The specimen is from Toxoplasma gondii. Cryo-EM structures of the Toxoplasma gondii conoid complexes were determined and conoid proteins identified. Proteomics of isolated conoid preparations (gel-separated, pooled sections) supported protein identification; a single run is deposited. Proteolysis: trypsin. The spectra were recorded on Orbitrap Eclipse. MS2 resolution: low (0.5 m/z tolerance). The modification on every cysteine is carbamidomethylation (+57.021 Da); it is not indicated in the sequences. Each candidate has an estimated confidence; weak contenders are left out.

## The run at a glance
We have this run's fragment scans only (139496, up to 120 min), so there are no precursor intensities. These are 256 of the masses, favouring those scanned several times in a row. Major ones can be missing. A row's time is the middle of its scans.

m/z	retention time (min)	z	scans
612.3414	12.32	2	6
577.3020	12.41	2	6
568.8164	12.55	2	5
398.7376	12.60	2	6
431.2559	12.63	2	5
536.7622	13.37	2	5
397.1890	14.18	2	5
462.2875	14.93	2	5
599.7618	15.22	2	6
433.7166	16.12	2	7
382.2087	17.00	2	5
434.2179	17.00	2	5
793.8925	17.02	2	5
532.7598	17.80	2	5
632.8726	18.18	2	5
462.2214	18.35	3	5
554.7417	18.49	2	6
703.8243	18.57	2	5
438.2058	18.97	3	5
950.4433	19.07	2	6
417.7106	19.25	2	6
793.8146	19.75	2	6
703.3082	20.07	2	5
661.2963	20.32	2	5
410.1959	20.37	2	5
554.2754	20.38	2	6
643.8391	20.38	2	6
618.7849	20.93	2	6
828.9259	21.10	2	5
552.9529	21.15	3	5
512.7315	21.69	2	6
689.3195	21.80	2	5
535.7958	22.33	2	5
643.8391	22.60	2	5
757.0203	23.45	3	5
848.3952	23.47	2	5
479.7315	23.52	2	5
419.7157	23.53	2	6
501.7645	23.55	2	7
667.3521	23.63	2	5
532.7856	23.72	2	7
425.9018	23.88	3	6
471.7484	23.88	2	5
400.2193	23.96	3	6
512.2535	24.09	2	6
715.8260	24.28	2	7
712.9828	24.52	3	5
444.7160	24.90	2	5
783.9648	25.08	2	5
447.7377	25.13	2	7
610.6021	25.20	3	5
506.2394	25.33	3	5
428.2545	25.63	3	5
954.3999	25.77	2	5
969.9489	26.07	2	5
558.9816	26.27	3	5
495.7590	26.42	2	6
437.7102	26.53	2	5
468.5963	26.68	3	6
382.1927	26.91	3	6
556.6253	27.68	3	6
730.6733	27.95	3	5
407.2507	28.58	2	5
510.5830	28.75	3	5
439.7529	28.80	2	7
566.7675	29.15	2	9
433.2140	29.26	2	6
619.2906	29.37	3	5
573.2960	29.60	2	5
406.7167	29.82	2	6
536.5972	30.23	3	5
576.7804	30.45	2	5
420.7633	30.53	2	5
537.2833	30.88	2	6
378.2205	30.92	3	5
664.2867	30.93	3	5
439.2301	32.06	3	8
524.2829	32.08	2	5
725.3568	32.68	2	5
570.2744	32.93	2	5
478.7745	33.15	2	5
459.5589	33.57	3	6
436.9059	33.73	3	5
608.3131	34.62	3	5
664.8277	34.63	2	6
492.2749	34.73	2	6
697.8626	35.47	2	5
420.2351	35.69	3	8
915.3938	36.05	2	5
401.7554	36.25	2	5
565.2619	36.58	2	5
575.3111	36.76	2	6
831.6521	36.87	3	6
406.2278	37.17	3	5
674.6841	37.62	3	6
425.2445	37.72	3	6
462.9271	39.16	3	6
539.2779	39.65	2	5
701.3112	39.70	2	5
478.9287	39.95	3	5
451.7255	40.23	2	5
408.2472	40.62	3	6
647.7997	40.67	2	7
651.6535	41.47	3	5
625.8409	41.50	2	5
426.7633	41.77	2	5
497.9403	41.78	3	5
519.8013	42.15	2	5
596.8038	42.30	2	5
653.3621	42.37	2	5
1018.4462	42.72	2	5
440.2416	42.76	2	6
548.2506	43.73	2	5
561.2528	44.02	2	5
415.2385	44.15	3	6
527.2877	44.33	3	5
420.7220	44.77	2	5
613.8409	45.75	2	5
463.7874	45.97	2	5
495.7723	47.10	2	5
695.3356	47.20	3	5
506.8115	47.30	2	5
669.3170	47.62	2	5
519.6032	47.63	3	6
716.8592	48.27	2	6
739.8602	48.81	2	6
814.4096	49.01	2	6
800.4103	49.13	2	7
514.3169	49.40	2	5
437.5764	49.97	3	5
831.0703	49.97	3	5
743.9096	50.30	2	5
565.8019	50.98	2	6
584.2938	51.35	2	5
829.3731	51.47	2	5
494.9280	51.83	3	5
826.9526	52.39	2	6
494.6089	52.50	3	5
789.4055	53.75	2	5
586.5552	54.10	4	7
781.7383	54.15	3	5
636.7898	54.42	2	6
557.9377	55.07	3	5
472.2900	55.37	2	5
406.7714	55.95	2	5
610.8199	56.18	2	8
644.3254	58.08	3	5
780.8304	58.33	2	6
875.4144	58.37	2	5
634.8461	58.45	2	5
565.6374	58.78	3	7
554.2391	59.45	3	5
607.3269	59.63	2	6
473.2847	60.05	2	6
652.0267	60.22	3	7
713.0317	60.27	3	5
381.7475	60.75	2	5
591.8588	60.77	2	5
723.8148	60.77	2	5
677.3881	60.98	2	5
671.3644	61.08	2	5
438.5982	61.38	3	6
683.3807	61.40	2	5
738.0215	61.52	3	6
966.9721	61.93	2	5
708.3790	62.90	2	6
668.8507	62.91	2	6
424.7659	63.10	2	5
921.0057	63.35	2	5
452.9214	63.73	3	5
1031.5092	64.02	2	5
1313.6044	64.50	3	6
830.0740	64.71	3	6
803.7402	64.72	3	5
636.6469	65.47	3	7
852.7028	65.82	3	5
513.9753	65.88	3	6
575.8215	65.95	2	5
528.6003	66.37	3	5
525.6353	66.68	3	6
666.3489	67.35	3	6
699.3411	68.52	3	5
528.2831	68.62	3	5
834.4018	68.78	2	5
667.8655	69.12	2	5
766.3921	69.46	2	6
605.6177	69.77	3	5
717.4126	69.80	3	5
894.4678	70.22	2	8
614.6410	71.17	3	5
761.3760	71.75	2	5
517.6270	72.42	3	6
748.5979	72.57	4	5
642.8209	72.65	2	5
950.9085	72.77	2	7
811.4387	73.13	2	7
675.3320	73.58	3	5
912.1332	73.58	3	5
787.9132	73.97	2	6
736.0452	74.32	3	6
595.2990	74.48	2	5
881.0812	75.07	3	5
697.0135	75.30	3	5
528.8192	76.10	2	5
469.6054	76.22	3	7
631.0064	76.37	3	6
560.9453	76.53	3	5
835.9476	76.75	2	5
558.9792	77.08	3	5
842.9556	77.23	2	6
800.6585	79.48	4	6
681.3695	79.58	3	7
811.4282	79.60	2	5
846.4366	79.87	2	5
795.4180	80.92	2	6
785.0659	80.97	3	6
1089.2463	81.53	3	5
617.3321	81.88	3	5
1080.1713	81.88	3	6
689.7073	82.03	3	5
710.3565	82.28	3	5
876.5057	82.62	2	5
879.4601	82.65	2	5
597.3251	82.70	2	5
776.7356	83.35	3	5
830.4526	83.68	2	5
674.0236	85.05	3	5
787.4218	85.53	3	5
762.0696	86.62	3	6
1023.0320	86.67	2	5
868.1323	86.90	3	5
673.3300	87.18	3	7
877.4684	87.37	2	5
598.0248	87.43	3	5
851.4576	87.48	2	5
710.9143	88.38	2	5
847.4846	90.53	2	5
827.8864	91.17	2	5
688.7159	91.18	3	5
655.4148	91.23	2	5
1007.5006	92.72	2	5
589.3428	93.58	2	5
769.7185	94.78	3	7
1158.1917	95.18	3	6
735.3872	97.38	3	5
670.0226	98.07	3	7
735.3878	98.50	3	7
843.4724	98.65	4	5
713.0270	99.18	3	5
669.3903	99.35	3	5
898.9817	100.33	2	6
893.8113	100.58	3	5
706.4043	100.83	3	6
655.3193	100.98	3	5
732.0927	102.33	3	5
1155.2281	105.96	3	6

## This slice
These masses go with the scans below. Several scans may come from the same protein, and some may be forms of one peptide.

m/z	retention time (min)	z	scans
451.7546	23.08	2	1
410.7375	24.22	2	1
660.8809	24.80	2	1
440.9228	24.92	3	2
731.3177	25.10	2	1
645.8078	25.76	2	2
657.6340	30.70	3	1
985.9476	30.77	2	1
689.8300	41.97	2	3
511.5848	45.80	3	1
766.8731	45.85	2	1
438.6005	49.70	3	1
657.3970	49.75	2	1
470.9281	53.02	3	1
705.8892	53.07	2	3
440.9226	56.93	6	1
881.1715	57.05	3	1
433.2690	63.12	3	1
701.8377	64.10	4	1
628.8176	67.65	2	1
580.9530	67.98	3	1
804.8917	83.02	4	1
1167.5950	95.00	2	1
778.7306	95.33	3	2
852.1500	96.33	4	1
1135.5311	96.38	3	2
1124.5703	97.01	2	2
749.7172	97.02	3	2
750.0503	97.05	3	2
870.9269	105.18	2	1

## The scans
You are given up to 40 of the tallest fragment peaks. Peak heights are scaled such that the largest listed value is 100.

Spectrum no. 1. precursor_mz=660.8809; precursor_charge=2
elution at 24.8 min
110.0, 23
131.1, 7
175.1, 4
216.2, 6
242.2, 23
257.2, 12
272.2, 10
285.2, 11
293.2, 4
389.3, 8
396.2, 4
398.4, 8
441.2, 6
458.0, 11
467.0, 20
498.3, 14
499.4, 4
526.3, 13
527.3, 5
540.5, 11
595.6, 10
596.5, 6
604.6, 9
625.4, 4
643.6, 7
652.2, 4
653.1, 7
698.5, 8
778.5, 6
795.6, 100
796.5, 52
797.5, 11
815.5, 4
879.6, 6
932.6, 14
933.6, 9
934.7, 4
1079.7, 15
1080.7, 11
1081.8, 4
Rank 1: LQFHPNALKPR - near certain, 99%
Identified fragments: 110.0 = imm(H) | 175.1 = y1 | 242.2 = b2 | 272.2 = y2 | 389.3 = b3 | 398.4 = y7++ | 467.0 = y8++ | 498.3 = a4 | 526.3 = b4 | 527.3 = b4 13C | 540.5 = y9++ | 604.6 = y10++ | 698.5 = y6 | 778.5 = y7-NH3 | 795.6 = y7 | 796.5 = y7 13C | 932.6 = y8 | 933.6 = y8 13C | 1079.7 = y9 | 1080.7 = y9 13C

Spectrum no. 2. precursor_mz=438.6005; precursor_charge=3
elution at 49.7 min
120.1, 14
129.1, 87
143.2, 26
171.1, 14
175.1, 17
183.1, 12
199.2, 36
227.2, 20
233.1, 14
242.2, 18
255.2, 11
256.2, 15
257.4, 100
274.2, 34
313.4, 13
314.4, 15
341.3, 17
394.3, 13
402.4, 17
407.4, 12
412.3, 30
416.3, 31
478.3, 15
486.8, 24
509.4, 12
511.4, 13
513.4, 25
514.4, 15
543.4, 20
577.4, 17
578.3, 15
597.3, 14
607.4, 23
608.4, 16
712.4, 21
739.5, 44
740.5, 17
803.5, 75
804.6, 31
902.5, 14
Rank 1: VAIKVPVEAM[+15.9949]LK - near certain, 99%
Identified fragments: 129.1 = y1-H2O | 143.2 = a2 | 171.1 = b2 | 242.2 = y2-H2O | 256.2 = a3 or b5++ | 402.4 = y7++ | 407.4 = y3 | 412.3 = b4 | 478.3 = y4 | 511.4 = b5 | 607.4 = y5 | 803.5 = y7 | 804.6 = y7 13C | 902.5 = y8

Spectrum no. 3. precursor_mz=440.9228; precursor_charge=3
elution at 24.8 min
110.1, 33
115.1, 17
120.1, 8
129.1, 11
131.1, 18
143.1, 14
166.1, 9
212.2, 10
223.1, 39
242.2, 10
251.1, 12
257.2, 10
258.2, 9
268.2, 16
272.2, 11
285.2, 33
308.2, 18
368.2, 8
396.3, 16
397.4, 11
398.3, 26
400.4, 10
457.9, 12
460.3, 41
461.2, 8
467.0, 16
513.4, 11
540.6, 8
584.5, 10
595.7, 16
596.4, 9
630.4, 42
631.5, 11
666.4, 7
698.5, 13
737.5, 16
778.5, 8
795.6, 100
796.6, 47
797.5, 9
Same neutral mass as scan 1, at another charge and at about the same time. Recurring here: that scan's b2, y2, y6, y7, y7++, y8++ and y9++.
Rank 1: LQFHPNALKPR - near certain, 99%
Identified fragments: 110.1 = imm(H) | 120.1 = imm(F) | 242.2 = b2 | 272.2 = y2 | 398.3 = y7++ | 400.4 = y3 | 467.0 = y8++ | 513.4 = y4 | 540.6 = y9++ | 584.5 = y5 | 698.5 = y6 | 737.5 = b6 | 778.5 = y7-NH3 | 795.6 = y7 | 796.6 = y7 13C

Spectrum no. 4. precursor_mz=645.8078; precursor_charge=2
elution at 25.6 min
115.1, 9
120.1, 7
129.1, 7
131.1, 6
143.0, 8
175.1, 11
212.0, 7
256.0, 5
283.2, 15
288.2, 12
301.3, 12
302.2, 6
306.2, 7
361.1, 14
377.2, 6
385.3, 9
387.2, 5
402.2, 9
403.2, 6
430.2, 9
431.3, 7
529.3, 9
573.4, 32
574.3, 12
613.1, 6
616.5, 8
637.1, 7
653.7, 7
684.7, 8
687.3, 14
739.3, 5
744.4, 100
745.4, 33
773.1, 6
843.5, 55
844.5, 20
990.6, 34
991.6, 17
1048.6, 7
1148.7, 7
Rank 1: AAGTFVGNPDADR - near certain, 99%
Identified fragments: 115.1 = a2 | 120.1 = imm(F) | 143.0 = b2 | 175.1 = y1 | 283.2 = b4-H2O | 301.3 = b4 | 361.1 = y3 | 430.2 = b5-H2O | 529.3 = b6-H2O | 573.4 = y5 | 574.3 = y5 13C | 687.3 = y6 | 744.4 = y7 | 745.4 = y7 13C | 843.5 = y8 | 844.5 = y8 13C | 990.6 = y9 | 991.6 = y9 13C | 1148.7 = y11

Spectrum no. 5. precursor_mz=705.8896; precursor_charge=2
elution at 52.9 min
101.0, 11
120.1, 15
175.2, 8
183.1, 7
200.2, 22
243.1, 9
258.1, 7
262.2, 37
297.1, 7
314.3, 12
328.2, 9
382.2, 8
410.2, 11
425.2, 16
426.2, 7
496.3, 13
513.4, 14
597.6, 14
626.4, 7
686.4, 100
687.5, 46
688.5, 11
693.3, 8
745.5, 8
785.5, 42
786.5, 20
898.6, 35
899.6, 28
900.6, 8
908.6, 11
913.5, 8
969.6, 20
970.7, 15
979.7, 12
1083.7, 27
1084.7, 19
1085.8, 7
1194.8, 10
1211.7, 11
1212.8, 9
Rank 1: AQQNALVPVIDSR - near certain, 99%
Identified fragments: 175.2 = y1 | 183.1 = b2-NH3 | 200.2 = b2 | 262.2 = y2 | 328.2 = b3 | 425.2 = b4-NH3 | 496.3 = b5-NH3 | 513.4 = b5 | 597.6 = y11-H2O++ | 626.4 = b6 | 686.4 = y6 | 687.5 = y6 13C | 785.5 = y7 | 786.5 = y7 13C | 898.6 = y8 | 969.6 = y9 | 970.7 = y9 13C | 1083.7 = y10 | 1084.7 = y10 13C | 1211.7 = y11 | 1212.8 = y11 13C

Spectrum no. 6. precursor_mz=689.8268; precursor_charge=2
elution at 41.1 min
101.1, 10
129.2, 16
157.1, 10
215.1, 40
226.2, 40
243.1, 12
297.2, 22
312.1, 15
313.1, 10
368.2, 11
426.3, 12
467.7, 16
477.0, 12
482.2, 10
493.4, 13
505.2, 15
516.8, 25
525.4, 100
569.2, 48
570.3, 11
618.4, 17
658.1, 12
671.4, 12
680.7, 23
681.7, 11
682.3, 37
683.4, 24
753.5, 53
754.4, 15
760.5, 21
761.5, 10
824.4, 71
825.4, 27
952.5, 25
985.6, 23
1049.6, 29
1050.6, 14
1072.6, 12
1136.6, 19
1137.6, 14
Rank 1: EISPQAALSM[+15.9949]CR - near certain, 99%
Identified fragments: 157.1 = y1-H2O | 215.1 = a2 | 243.1 = b2 | 312.1 = b3-H2O | 368.2 = y6-H2O++ | 477.0 = y8++ | 482.2 = y3 | 525.4 = y9++ | 569.2 = y4 or y10++ | 680.7 = p-H2O++ | 682.3 = y5 | 753.5 = y6 | 754.4 = y6 13C | 824.4 = y7 | 825.4 = y7 13C | 952.5 = y8 | 1049.6 = y9 | 1050.6 = y9 13C | 1136.6 = y10 | 1137.6 = y10 13C

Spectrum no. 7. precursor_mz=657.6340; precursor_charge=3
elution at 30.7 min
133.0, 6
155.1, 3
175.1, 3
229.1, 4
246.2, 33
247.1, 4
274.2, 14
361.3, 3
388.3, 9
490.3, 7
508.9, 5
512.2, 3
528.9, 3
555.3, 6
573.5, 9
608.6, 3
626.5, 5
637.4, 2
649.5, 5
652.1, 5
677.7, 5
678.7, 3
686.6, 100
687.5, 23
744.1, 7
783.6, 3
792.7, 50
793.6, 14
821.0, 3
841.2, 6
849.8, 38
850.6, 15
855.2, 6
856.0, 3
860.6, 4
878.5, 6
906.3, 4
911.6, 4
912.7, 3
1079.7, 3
Rank 1: CLNPDPEERPSADEVSR - near certain, 99%
Identified fragments: 133.0 = a1 | 175.1 = y1 | 246.2 = a2 | 274.2 = b2 | 361.3 = y3 | 388.3 = b3 | 490.3 = y4 | 508.9 = y9++ | 573.5 = y10++ | 686.6 = y12++ | 744.1 = y13++ | 792.7 = y14++ | 849.8 = y15++ | 860.6 = y8 | 906.3 = y16++

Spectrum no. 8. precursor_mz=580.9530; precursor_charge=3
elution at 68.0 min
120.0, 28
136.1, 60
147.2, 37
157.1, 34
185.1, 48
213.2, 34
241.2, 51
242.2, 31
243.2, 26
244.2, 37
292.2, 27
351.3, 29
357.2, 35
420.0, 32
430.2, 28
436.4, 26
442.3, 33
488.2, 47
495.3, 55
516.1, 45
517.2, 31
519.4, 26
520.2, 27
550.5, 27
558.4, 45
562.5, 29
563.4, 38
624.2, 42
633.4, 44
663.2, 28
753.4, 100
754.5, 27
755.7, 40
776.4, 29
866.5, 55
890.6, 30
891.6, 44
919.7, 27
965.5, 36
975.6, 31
Rank 1: GGELQYQVIEEGSFGK - near certain, 99%
Identified fragments: 120.0 = imm(F) | 136.1 = imm(Y) | 147.2 = y1 | 244.2 = b3 | 351.3 = y3 | 357.2 = b4 | 495.3 = y5 | 550.5 = b10-H2O++ | 624.2 = y6 | 753.4 = y7 | 754.5 = y7 13C | 776.4 = b7 | 866.5 = y8 | 965.5 = y9

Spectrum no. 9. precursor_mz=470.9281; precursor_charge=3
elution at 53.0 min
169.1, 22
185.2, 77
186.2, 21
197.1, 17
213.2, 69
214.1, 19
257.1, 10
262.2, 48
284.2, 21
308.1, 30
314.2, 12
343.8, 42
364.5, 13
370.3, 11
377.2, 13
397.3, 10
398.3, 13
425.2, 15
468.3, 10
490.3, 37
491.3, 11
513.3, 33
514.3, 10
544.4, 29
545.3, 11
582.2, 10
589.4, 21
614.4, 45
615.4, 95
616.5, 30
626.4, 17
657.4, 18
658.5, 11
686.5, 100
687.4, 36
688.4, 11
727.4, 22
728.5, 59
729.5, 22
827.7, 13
Same neutral mass as scan 5, in a different charge state and at about the same time. Shared peaks include scan 5's b5, b6, y2 and y6.
Rank 1: AQQNALVPVIDSR - near certain, 99%
Identified fragments: 262.2 = y2 | 343.8 = y6++ | 377.2 = y3 | 425.2 = b4-NH3 | 490.3 = y4 | 491.3 = y4 13C | 513.3 = b5 | 514.3 = b5 13C | 589.4 = y5 | 626.4 = b6 | 686.5 = y6 | 687.4 = y6 13C

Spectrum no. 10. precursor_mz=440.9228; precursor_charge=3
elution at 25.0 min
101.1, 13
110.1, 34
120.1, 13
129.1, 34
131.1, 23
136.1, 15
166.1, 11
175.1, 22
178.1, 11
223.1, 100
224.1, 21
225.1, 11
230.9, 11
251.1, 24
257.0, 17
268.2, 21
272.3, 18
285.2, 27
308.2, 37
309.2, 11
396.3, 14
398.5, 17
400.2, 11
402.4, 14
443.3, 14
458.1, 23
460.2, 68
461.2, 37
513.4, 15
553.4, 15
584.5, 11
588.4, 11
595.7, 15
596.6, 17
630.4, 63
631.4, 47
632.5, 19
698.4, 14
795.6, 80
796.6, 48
Same precursor as scan 3 and at about the same time. The peaks in common include scan 3's y2, y3, y4, y5, y6, y7 and y7++.
Rank 1: LQFHPNALKPR - near certain, 98%
Identified fragments: 110.1 = imm(H) | 120.1 = imm(F) | 175.1 = y1 | 272.3 = y2 | 398.5 = y7++ | 400.2 = y3 | 513.4 = y4 | 584.5 = y5 | 698.4 = y6 | 795.6 = y7 | 796.6 = y7 13C

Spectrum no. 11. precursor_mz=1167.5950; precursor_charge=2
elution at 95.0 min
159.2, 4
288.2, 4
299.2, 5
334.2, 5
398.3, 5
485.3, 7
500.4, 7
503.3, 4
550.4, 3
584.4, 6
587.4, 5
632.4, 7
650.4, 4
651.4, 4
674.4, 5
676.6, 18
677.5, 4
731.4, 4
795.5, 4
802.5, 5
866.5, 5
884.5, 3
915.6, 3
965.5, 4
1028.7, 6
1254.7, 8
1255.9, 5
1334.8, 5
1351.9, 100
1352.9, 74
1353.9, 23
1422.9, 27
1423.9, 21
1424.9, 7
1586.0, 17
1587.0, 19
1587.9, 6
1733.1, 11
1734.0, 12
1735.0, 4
Rank 1: VSGATWFYAPPELLQSSPVER - near certain, 99%
Identified fragments: 398.3 = b5-H2O | 500.4 = y4 | 584.4 = b6-H2O | 587.4 = y5 | 674.4 = y6 | 676.6 = y12++ | 731.4 = b7-H2O | 802.5 = y7 | 884.5 = a8 | 915.6 = y8 | 965.5 = b9-H2O | 1028.7 = y9 | 1254.7 = y11 | 1255.9 = y11 13C | 1334.8 = y12-NH3 | 1351.9 = y12 | 1352.9 = y12 13C | 1422.9 = y13 | 1423.9 = y13 13C | 1586.0 = y14 | 1587.0 = y14 13C | 1733.1 = y15 | 1734.0 = y15 13C

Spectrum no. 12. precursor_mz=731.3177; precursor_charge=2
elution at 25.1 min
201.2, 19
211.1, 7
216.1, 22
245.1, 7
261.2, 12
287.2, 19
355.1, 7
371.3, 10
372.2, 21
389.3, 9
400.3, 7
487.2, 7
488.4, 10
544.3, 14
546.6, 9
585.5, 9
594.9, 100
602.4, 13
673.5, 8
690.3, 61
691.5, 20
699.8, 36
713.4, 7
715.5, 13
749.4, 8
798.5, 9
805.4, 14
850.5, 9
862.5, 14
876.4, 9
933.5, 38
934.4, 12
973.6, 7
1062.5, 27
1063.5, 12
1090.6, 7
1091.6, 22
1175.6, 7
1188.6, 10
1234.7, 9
Rank 1: SGAALEGADPEECR - near certain, 99%
Identified fragments: 216.1 = b3 | 287.2 = b4 | 372.2 = a5 | 400.3 = b5 | 690.3 = y5 | 691.5 = y5 13C | 805.4 = y6 | 876.4 = y7 | 933.5 = y8 | 934.4 = y8 13C | 1062.5 = y9 | 1063.5 = y9 13C | 1175.6 = y10

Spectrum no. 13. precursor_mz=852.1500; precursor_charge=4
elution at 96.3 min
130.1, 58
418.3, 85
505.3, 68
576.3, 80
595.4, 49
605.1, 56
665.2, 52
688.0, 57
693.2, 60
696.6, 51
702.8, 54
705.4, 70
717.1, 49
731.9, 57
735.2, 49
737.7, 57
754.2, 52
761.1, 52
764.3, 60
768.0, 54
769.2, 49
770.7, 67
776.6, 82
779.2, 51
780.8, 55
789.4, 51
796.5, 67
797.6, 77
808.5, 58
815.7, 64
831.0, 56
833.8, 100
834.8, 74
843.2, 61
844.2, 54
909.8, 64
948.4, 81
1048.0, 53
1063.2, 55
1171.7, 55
Rank 1: DIKPENVIVNDEWQIQICDFGDAEASADGR as its M+1 isotope - very likely, 90%
Identified fragments: 418.3 = y4 | 505.3 = y5 | 576.3 = y6 | 705.4 = y7 | 776.6 = y8 | 796.5 = b7 | 909.8 = b8 | 948.4 = y10

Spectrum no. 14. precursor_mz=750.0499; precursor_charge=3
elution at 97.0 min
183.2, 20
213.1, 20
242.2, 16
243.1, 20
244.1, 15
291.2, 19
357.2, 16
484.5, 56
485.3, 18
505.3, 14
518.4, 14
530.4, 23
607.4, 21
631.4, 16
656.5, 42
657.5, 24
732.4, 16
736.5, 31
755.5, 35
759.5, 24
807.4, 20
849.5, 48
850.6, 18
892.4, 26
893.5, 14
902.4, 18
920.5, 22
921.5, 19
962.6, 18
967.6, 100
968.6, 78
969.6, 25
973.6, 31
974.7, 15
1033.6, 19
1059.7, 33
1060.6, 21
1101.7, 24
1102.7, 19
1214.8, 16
Rank 1: M[+15.9949]WATADDLILQDVQLQVSGK as its M+1 isotope - very likely, 90%
Identified fragments: 291.2 = y3 | 518.4 = y5 | 631.4 = y6 | 759.5 = y7 | 807.4 = b7 | 902.4 = b8-H2O | 920.5 = b8 | 973.6 = y9 | 974.7 = y9 13C | 1033.6 = b9 | 1101.7 = y10 | 1102.7 = y10 13C | 1214.8 = y11

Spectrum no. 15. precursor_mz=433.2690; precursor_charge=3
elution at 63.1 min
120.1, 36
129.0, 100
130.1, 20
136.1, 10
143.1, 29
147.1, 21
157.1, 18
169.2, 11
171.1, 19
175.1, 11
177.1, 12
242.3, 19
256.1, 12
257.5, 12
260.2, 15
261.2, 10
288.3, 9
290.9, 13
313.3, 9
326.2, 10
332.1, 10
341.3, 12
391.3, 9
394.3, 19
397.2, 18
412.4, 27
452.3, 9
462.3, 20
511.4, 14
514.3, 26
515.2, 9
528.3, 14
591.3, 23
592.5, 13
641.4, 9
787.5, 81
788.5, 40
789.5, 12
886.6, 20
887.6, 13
Against scan 2, this peptide measures about 15.99 Da lighter. The peaks in common include that scan's b2, b4 and b5. Moved by the same mass: scan 2's y3 to 391.3, y4 to 462.3, y5 to 591.3, y7 to 787.5, y8 to 886.6.
Rank 1: VAIKVPVEAMLK - near certain, 99%
Identified fragments: 129.0 = y1-H2O | 143.1 = a2 | 147.1 = y1 | 171.1 = b2 | 242.3 = y2-H2O | 260.2 = y2 | 391.3 = y3 | 394.3 = b4-H2O or y7++ | 412.4 = b4 | 462.3 = y4 | 511.4 = b5 | 591.3 = y5 | 787.5 = y7 | 788.5 = y7 13C | 886.6 = y8 | 887.6 = y8 13C

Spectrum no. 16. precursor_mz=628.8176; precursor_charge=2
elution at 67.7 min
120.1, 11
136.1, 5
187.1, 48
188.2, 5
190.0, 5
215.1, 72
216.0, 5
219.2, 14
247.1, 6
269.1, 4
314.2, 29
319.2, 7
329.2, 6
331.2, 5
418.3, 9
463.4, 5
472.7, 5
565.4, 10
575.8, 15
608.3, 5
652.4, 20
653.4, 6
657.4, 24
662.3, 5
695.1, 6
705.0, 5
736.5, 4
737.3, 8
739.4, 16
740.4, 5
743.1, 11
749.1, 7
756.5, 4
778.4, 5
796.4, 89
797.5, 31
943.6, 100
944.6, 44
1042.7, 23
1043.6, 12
Rank 1: DVVFGSSFVSGR - near certain, 99%
Identified fragments: 120.1 = imm(F) | 187.1 = a2 | 215.1 = b2 | 314.2 = b3 | 319.2 = y3 | 418.3 = y4 | 463.4 = y9-H2O++ | 565.4 = y5 | 652.4 = y6 | 653.4 = y6 13C | 739.4 = y7 | 740.4 = y7 13C | 778.4 = y8-H2O | 796.4 = y8 | 797.5 = y8 13C | 943.6 = y9 | 944.6 = y9 13C | 1042.7 = y10 | 1043.6 = y10 13C

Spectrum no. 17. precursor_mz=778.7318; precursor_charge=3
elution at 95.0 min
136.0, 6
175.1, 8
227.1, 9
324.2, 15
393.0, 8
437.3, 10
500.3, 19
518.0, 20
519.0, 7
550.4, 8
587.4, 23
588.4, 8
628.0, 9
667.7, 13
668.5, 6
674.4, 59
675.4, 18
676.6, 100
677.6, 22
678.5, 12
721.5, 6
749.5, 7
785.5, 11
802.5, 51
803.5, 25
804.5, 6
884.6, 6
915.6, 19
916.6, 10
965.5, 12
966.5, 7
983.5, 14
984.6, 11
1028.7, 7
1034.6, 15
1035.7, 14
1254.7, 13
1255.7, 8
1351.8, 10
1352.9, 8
The same neutral mass as scan 11, at another charge and at about the same time. Recurring here: scan 11's y5, y6, y7, y8, y9, y11, y12 and y12++.
Rank 1: VSGATWFYAPPELLQSSPVER - near certain, 99%
Identified fragments: 136.0 = imm(Y) | 175.1 = y1 | 500.3 = y4 | 587.4 = y5 | 588.4 = y5 13C | 628.0 = y11++ | 674.4 = y6 | 675.4 = y6 13C | 676.6 = y12++ | 721.5 = a7 | 749.5 = b7 | 802.5 = y7 | 803.5 = y7 13C | 884.6 = a8 | 915.6 = y8 | 916.6 = y8 13C | 965.5 = b9-H2O | 983.5 = b9 | 984.6 = b9 13C | 1028.7 = y9 | 1254.7 = y11 | 1255.7 = y11 13C | 1351.8 = y12 | 1352.9 = y12 13C

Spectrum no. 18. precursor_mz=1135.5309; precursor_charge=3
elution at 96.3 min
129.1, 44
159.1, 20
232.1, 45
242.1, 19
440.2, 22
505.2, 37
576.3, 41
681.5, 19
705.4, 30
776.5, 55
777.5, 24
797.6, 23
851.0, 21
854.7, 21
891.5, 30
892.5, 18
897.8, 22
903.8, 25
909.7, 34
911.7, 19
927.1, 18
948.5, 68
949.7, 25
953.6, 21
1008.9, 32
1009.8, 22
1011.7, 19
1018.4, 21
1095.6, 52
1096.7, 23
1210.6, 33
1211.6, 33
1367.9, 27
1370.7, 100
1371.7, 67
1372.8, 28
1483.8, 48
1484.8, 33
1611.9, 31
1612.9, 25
Rank 1: DIKPENVIVNDEWQIQICDFGDAEASADGR - near certain, 99%
Identified fragments: 159.1 = imm(W) | 232.1 = y2 | 505.2 = y5 | 576.3 = y6 | 705.4 = y7 | 776.5 = y8 | 777.5 = y8 13C | 797.6 = y15-H2O++ | 891.5 = y9 | 892.5 = y9 13C | 897.8 = b15++ | 909.7 = b8 | 927.1 = y17++ | 948.5 = y10 | 949.7 = y10 13C | 1008.9 = b9 | 1009.8 = b9 13C | 1018.4 = b17++ | 1095.6 = y11 | 1096.7 = y11 13C | 1210.6 = y12 | 1370.7 = y13 | 1371.7 = y13 13C | 1483.8 = y14 | 1484.8 = y14 13C | 1611.9 = y15 | 1612.9 = y15 13C

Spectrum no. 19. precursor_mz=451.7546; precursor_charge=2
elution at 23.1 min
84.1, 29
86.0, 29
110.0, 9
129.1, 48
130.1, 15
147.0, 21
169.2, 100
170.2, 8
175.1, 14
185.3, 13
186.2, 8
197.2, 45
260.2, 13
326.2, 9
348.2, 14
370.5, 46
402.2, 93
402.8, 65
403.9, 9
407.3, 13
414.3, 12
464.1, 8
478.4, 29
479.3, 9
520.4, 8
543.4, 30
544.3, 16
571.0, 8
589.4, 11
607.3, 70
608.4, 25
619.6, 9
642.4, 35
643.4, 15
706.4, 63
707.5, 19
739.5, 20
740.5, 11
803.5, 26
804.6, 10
Relative to scan 2, the neutral mass is about 411.29 Da lighter. The peaks in common include scan 2's y3, y4, y5, y7 and y7++.
Rank 1: VPVEAM[+15.9949]LK - near certain, 99%
Identified fragments: 86.0 = imm(L/I) | 129.1 = y1-H2O | 147.0 = y1 | 169.2 = a2 | 197.2 = b2 | 260.2 = y2 | 402.2 = y7++ | 407.3 = y3 | 478.4 = y4 | 479.3 = y4 13C | 607.3 = y5 | 608.4 = y5 13C | 706.4 = y6 | 707.5 = y6 13C | 803.5 = y7 | 804.6 = y7 13C

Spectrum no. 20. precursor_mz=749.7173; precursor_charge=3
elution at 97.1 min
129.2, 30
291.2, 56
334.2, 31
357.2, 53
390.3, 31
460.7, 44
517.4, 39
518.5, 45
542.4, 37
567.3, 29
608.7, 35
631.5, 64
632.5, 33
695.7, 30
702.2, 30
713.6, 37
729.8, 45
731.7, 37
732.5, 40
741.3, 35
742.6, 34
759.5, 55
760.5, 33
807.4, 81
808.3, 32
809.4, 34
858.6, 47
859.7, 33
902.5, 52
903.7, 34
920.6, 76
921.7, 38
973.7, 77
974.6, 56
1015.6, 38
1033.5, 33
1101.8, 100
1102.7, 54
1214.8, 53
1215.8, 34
Rank 1: M[+15.9949]WATADDLILQDVQLQVSGK - near certain, 99%
Identified fragments: 129.2 = y1-H2O | 291.2 = y3 | 334.2 = b2 | 390.3 = y4 | 518.5 = y5 | 631.5 = y6 | 632.5 = y6 13C | 695.7 = b12++ | 759.5 = y7 | 760.5 = y7 13C | 807.4 = b7 | 808.3 = b7 13C | 858.6 = y8 | 859.7 = y8 13C | 902.5 = b8-H2O | 903.7 = b8-H2O 13C | 920.6 = b8 | 921.7 = b8 13C | 973.7 = y9 | 974.6 = y9 13C | 1015.6 = b9-H2O | 1033.5 = b9 | 1101.8 = y10 | 1102.7 = y10 13C | 1214.8 = y11 | 1215.8 = y11 13C

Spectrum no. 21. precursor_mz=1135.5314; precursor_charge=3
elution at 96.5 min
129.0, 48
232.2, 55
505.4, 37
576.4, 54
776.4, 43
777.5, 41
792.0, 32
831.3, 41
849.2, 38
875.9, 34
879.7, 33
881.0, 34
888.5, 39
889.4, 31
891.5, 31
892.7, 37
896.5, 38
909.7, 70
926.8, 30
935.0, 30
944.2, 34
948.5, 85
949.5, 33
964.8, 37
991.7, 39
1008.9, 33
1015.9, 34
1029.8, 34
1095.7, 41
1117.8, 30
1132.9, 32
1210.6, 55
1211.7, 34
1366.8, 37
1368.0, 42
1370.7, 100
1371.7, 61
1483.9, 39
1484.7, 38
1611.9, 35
The same precursor as scan 18 and at about the same time. Recurring here: scan 18's y9, y10, y11, y12, y13, y14, y15 and y17++.
Rank 1: DIKPENVIVNDEWQIQICDFGDAEASADGR - near certain, 99%
Identified fragments: 232.2 = y2 | 505.4 = y5 | 576.4 = y6 | 776.4 = y8 | 891.5 = y9 | 909.7 = b8 | 926.8 = y17++ | 948.5 = y10 | 949.5 = y10 13C | 1095.7 = y11 | 1210.6 = y12 | 1211.7 = y12 13C | 1366.8 = b12 | 1370.7 = y13 | 1371.7 = y13 13C | 1483.9 = y14 | 1484.7 = y14 13C | 1611.9 = y15

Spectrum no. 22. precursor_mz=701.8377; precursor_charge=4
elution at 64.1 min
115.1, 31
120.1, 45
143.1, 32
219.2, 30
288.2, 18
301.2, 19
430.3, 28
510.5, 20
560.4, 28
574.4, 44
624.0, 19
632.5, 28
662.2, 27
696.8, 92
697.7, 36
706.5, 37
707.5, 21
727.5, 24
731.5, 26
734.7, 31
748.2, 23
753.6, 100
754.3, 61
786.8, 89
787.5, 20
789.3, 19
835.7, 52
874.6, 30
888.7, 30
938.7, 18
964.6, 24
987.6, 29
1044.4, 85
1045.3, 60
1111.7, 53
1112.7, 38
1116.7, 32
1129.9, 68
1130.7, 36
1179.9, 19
Rank 1: AAGTFVGNPDADRGAGHVFEEPVFSEK - very likely, 90%
Identified fragments: 115.1 = a2 | 120.1 = imm(F) | 143.1 = b2 | 301.2 = b4 | 430.3 = b5-H2O | 510.5 = y4 | 706.5 = y6 | 707.5 = y6 13C | 734.7 = y20+++ | 753.6 = y21+++ | 786.8 = y22+++ | 787.5 = a9 | 789.3 = b17-H2O++ or b17-NH3++ | 835.7 = y23+++ or y7 | 964.6 = y8 | 1044.4 = y19++ | 1111.7 = y9 | 1112.7 = y9 13C | 1116.7 = b12 | 1129.9 = y21++

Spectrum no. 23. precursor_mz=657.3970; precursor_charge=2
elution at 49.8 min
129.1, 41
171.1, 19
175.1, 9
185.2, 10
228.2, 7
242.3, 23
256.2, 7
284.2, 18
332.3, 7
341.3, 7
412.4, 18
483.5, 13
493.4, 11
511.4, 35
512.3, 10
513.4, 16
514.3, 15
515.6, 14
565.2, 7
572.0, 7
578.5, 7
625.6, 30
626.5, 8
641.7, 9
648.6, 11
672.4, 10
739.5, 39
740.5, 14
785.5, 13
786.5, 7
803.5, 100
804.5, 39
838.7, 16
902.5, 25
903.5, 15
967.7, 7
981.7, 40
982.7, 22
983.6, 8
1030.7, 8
Same neutral mass as scan 2, in a different charge state and at about the same time. The peaks in common include that scan's b2, b4, b5, y7 and y8.
Rank 1: VAIKVPVEAM[+15.9949]LK - very likely, 90%
Identified fragments: 129.1 = y1-H2O | 171.1 = b2 | 242.3 = y2-H2O | 256.2 = a3 | 284.2 = b3 | 412.4 = b4 | 493.4 = b5-H2O | 511.4 = b5 | 512.3 = b5 13C | 648.6 = p-H2O++ | 785.5 = y7-H2O | 803.5 = y7 | 804.5 = y7 13C | 902.5 = y8 | 903.5 = y8 13C | 1030.7 = y9

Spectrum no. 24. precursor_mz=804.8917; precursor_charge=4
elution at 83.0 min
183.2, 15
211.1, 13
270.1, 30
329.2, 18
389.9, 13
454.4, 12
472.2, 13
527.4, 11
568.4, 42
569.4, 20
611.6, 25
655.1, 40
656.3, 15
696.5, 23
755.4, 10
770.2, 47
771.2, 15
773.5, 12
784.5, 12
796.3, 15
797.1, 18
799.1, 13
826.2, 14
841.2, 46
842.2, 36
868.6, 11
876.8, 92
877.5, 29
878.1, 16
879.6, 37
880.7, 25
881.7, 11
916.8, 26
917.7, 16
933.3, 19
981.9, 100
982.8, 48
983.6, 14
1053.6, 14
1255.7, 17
Rank 1: DSPGDPSVATAEQPLAAAFSQCHPTLPAAPGR - very likely, 90%
Identified fragments: 329.2 = y3 | 454.4 = y5-NH3 | 472.2 = b5 | 568.4 = y6 | 569.4 = y6 13C | 655.1 = y19+++ | 656.3 = b7 | 696.5 = y13++ | 755.4 = b8 | 770.2 = y14++ | 841.2 = y16++ | 876.8 = y17++ | 879.6 = y9 | 880.7 = y9 13C | 933.3 = y18++ | 981.9 = y19++ | 1255.7 = b13

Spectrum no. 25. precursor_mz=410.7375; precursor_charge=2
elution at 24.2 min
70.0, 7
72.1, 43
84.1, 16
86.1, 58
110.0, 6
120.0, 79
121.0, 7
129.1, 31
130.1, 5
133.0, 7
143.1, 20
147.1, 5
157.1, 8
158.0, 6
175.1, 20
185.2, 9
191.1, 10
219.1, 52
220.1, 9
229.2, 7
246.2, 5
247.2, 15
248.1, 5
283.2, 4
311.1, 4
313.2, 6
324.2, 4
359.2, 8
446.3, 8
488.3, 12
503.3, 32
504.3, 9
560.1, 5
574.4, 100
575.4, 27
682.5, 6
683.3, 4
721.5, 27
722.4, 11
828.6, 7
Rank 1: VFAGSLAR - near certain, 99%
Identified fragments: 86.1 = imm(L/I) | 120.0 = imm(F) | 157.1 = y1-H2O | 175.1 = y1 | 219.1 = a2 | 246.2 = y2 | 247.2 = b2 | 359.2 = y3 | 446.3 = y4 | 503.3 = y5 | 504.3 = y5 13C | 574.4 = y6 | 575.4 = b6 | 721.5 = y7 | 722.4 = y7 13C

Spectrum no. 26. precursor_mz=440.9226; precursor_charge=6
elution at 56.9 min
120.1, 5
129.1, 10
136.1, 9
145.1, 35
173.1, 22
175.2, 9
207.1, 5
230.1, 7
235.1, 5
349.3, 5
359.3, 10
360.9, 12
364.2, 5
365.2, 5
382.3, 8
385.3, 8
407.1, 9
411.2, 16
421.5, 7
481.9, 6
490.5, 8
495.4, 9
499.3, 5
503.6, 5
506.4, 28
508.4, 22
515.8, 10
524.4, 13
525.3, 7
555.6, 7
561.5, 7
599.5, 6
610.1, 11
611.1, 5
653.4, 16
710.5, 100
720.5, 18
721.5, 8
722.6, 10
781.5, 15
Rank 1: QLASIVAYLHTPKPESGKPVIVHR - very likely, 90%
Identified fragments: 136.1 = imm(Y) | 175.2 = y1 | 360.9 = y6++ | 382.3 = b4-H2O | 411.2 = y3 | 495.4 = b5-H2O | 506.4 = y4-H2O | 515.8 = y14+++ | 524.4 = y4 | 610.1 = y11++ | 653.4 = y17+++ | 710.5 = y19+++ | 720.5 = y6 | 721.5 = y6 13C | 722.6 = y13++

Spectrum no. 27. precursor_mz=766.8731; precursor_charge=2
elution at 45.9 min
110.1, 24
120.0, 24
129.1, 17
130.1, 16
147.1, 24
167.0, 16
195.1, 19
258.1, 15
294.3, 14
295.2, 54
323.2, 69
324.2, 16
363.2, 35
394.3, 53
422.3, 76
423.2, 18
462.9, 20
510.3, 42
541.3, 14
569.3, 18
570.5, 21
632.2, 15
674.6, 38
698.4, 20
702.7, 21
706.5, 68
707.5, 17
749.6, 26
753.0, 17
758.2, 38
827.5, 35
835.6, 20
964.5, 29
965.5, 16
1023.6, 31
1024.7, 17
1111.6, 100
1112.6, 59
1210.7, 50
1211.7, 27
Against scan 22, this peptide measures about 1271.59 Da lighter. Shared peaks include that scan's y4, y6, y8 and y9.
Rank 1: GAGHVFEEPVFSEK - near certain, 99%
Identified fragments: 110.1 = imm(H) | 120.0 = imm(F) | 129.1 = b2 | 147.1 = y1 | 258.1 = y2-H2O | 295.2 = a4 | 323.2 = b4 | 363.2 = y3 | 394.3 = a5 | 422.3 = b5 | 423.2 = b5 13C | 462.9 = b9++ | 510.3 = y4 | 541.3 = a6 | 569.3 = b6 | 674.6 = y11++ | 698.4 = b7 | 706.5 = y6 | 707.5 = y6 13C | 758.2 = p-H2O++ | 827.5 = b8 | 835.6 = y7 | 964.5 = y8 | 965.5 = y8 13C | 1023.6 = b10 | 1024.7 = b10 13C | 1111.6 = y9 | 1112.6 = y9 13C | 1210.7 = y10 | 1211.7 = y10 13C

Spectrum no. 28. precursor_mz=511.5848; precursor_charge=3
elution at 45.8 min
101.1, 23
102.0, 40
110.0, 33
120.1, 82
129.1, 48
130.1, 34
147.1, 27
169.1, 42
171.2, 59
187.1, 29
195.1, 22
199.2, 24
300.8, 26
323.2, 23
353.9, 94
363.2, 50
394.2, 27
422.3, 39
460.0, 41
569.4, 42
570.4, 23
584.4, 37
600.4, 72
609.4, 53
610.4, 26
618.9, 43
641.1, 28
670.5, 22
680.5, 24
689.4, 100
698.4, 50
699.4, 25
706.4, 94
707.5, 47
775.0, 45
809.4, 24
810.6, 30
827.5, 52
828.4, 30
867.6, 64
Same neutral mass as scan 27, at another charge and at about the same time. Recurring here: that scan's b4, b5, b6, b7, b8, y1, y3 and y6.
Rank 1: GAGHVFEEPVFSEK - near certain, 99%
Identified fragments: 101.1 = a2 | 110.0 = imm(H) | 120.1 = imm(F) | 129.1 = b2 | 147.1 = y1 | 323.2 = b4 | 353.9 = y6++ | 363.2 = y3 | 394.2 = a5 | 422.3 = b5 | 569.4 = b6 | 609.4 = y5 | 610.4 = y5 13C | 698.4 = b7 | 699.4 = b7 13C | 706.4 = y6 | 707.5 = y6 13C | 809.4 = b8-H2O | 827.5 = b8 | 828.4 = b8 13C

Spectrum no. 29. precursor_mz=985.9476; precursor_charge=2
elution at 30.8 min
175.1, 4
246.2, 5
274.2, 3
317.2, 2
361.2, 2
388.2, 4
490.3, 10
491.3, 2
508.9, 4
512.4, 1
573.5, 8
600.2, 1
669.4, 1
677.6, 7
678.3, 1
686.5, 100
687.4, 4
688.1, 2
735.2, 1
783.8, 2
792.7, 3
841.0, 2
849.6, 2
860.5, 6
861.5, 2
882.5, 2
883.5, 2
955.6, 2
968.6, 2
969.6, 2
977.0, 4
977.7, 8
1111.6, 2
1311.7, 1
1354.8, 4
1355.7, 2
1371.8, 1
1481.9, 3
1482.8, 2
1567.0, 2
Same neutral mass as scan 7, at another charge and at about the same time. The peaks in common include scan 7's y1, y3, y4, y8, y9++, y10++, y12++ and y14++.
Rank 1: CLNPDPEERPSADEVSR - near certain, 99%
Identified fragments: 175.1 = y1 | 246.2 = a2 | 274.2 = b2 | 361.2 = y3 | 388.2 = b3 | 490.3 = y4 | 491.3 = y4 13C | 508.9 = y9++ | 573.5 = y10++ | 600.2 = b5 | 677.6 = y12-H2O++ | 686.5 = y12++ | 792.7 = y14++ | 860.5 = y8 | 861.5 = y8 13C | 977.0 = p-H2O++ | 977.7 = p-NH3++ | 1111.6 = b9 | 1354.8 = y12-NH3 | 1355.7 = y12-NH3 13C

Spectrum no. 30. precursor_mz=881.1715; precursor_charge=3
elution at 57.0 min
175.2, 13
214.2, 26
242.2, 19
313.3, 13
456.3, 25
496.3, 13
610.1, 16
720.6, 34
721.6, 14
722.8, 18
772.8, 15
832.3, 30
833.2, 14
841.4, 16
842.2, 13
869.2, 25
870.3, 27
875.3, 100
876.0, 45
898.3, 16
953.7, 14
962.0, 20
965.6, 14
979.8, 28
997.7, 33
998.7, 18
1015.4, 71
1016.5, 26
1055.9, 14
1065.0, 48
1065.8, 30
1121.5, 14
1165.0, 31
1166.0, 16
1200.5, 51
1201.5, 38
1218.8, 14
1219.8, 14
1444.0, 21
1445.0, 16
Rank 1: QLASIVAYLHTPKPESGKPVIVHR as its M+1 isotope - near certain, 99%
Identified fragments: 175.2 = y1 | 214.2 = a2 | 242.2 = b2 | 313.3 = b3 | 496.3 = b5-NH3 | 610.1 = y11++ | 720.6 = y6 | 721.6 = y6 13C | 722.8 = y13++ | 841.4 = y15++ | 875.3 = p-H2O+++ | 898.3 = y16++ | 979.8 = y17++ | 1015.4 = y18++ | 1055.9 = y19-H2O++ | 1065.0 = y19++ | 1121.5 = y20++ or y10 | 1165.0 = y21++ | 1200.5 = y22++ | 1218.8 = y11 | 1444.0 = y13 | 1445.0 = y13 13C

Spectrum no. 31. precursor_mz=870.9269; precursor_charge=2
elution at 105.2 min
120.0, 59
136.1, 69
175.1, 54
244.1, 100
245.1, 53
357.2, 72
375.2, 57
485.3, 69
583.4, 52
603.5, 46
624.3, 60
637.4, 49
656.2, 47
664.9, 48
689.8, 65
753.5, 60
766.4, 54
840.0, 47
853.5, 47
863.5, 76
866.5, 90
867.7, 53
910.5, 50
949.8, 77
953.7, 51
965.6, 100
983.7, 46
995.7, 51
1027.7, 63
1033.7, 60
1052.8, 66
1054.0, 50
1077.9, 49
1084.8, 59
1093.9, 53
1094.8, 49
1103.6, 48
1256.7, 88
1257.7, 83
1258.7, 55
The same neutral mass as scan 8, in a different charge state, but 37 min later. Shared peaks include scan 8's b3, b4, y6, y7, y8 and y9.
Rank 1: GGELQYQVIEEGSFGK - near certain, 99%
Identified fragments: 120.0 = imm(F) | 136.1 = imm(Y) | 244.1 = b3 | 357.2 = b4 | 485.3 = b5 | 624.3 = y6 | 753.5 = y7 | 866.5 = y8 | 867.7 = y8 13C | 965.6 = y9 | 1093.9 = y10 | 1256.7 = y11 | 1257.7 = y11 13C

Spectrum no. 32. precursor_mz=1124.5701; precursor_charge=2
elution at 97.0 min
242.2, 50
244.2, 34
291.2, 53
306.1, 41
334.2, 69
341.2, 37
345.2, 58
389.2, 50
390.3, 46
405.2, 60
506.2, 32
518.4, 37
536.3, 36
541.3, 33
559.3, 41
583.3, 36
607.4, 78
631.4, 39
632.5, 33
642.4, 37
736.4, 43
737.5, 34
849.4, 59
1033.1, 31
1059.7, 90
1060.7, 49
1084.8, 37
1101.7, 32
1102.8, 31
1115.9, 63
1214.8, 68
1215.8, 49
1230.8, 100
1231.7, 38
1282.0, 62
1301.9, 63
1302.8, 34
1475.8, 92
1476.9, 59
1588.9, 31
Rank 1: M[+15.9949]WATADDLILQDVQLQVSGK as its M+1 isotope - very likely, 90%
Identified fragments: 291.2 = y3 | 306.1 = a2 | 334.2 = b2 | 405.2 = b3 | 506.2 = b4 | 518.4 = y5 | 559.3 = b5-H2O | 631.4 = y6 | 1101.7 = y10 | 1214.8 = y11 | 1215.8 = y11 13C

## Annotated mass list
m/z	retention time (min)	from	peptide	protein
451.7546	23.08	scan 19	VPVEAM[+15.9949]LK	Protein kinase (A0A7J6K3F8)
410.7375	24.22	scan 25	VFAGSLAR	Protein kinase (A0A7J6K3F8)
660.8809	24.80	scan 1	LQFHPNALKPR	Protein kinase (A0A7J6K3F8)
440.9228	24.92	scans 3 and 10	LQFHPNALKPR	Protein kinase (A0A7J6K3F8)
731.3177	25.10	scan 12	SGAALEGADPEECR	Protein kinase (A0A7J6K3F8)
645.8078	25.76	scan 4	AAGTFVGNPDADR	Protein kinase (A0A7J6K3F8)
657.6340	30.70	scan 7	CLNPDPEERPSADEVSR	Protein kinase (A0A7J6K3F8)
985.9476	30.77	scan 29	CLNPDPEERPSADEVSR	Protein kinase (A0A7J6K3F8)
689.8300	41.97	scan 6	EISPQAALSM[+15.9949]CR	Protein kinase (A0A7J6K3F8)
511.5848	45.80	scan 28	GAGHVFEEPVFSEK	Protein kinase (A0A7J6K3F8)
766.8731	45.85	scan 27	GAGHVFEEPVFSEK	Protein kinase (A0A7J6K3F8)
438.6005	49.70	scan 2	VAIKVPVEAM[+15.9949]LK	Protein kinase (A0A7J6K3F8)
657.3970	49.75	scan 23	VAIKVPVEAM[+15.9949]LK	Protein kinase (A0A7J6K3F8)
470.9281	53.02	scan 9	AQQNALVPVIDSR	Protein kinase (A0A7J6K3F8)
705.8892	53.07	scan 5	AQQNALVPVIDSR	Protein kinase (A0A7J6K3F8)
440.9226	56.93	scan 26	QLASIVAYLHTPKPESGKPVIVHR	Protein kinase (A0A7J6K3F8)
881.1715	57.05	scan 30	QLASIVAYLHTPKPESGKPVIVHR as its M+1 isotope	Protein kinase (A0A7J6K3F8)
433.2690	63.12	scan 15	VAIKVPVEAMLK	Protein kinase (A0A7J6K3F8)
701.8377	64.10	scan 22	AAGTFVGNPDADRGAGHVFEEPVFSEK	Protein kinase (A0A7J6K3F8)
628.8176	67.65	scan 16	DVVFGSSFVSGR	Protein kinase (A0A7J6K3F8)
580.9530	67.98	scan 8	GGELQYQVIEEGSFGK	Protein kinase (A0A7J6K3F8)
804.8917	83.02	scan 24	DSPGDPSVATAEQPLAAAFSQCHPTLPAAPGR	Protein kinase (A0A7J6K3F8)
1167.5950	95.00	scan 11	VSGATWFYAPPELLQSSPVER	Protein kinase (A0A7J6K3F8)
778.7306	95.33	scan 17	VSGATWFYAPPELLQSSPVER	Protein kinase (A0A7J6K3F8)
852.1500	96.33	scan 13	DIKPENVIVNDEWQIQICDFGDAEASADGR as its M+1 isotope	Protein kinase (A0A7J6K3F8)
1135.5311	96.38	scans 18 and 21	DIKPENVIVNDEWQIQICDFGDAEASADGR	Protein kinase (A0A7J6K3F8)
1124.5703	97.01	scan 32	M[+15.9949]WATADDLILQDVQLQVSGK as its M+1 isotope	Protein kinase (A0A7J6K3F8)
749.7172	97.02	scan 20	M[+15.9949]WATADDLILQDVQLQVSGK	Protein kinase (A0A7J6K3F8)
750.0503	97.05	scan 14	M[+15.9949]WATADDLILQDVQLQVSGK as its M+1 isotope	Protein kinase (A0A7J6K3F8)
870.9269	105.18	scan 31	GGELQYQVIEEGSFGK	Protein kinase (A0A7J6K3F8)

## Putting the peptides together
- Scans 1, 2, 3, 4, 5, 6, 7, 8, 9, 10, 11, 12, 13, 14, 15, 16, 17, 18, 19, 20, 21, 22, 23, 24, 25, 26, 27, 28, 29, 30, 31 and 32: 18 peptides of Protein kinase (TGRH88_075390, A0A7J6K3F8). These scans cover residues 562-593, 665-678, 689-735, 741-752, 818-883, 887-934, 975-987 and 999-1035 of its 1318 residues.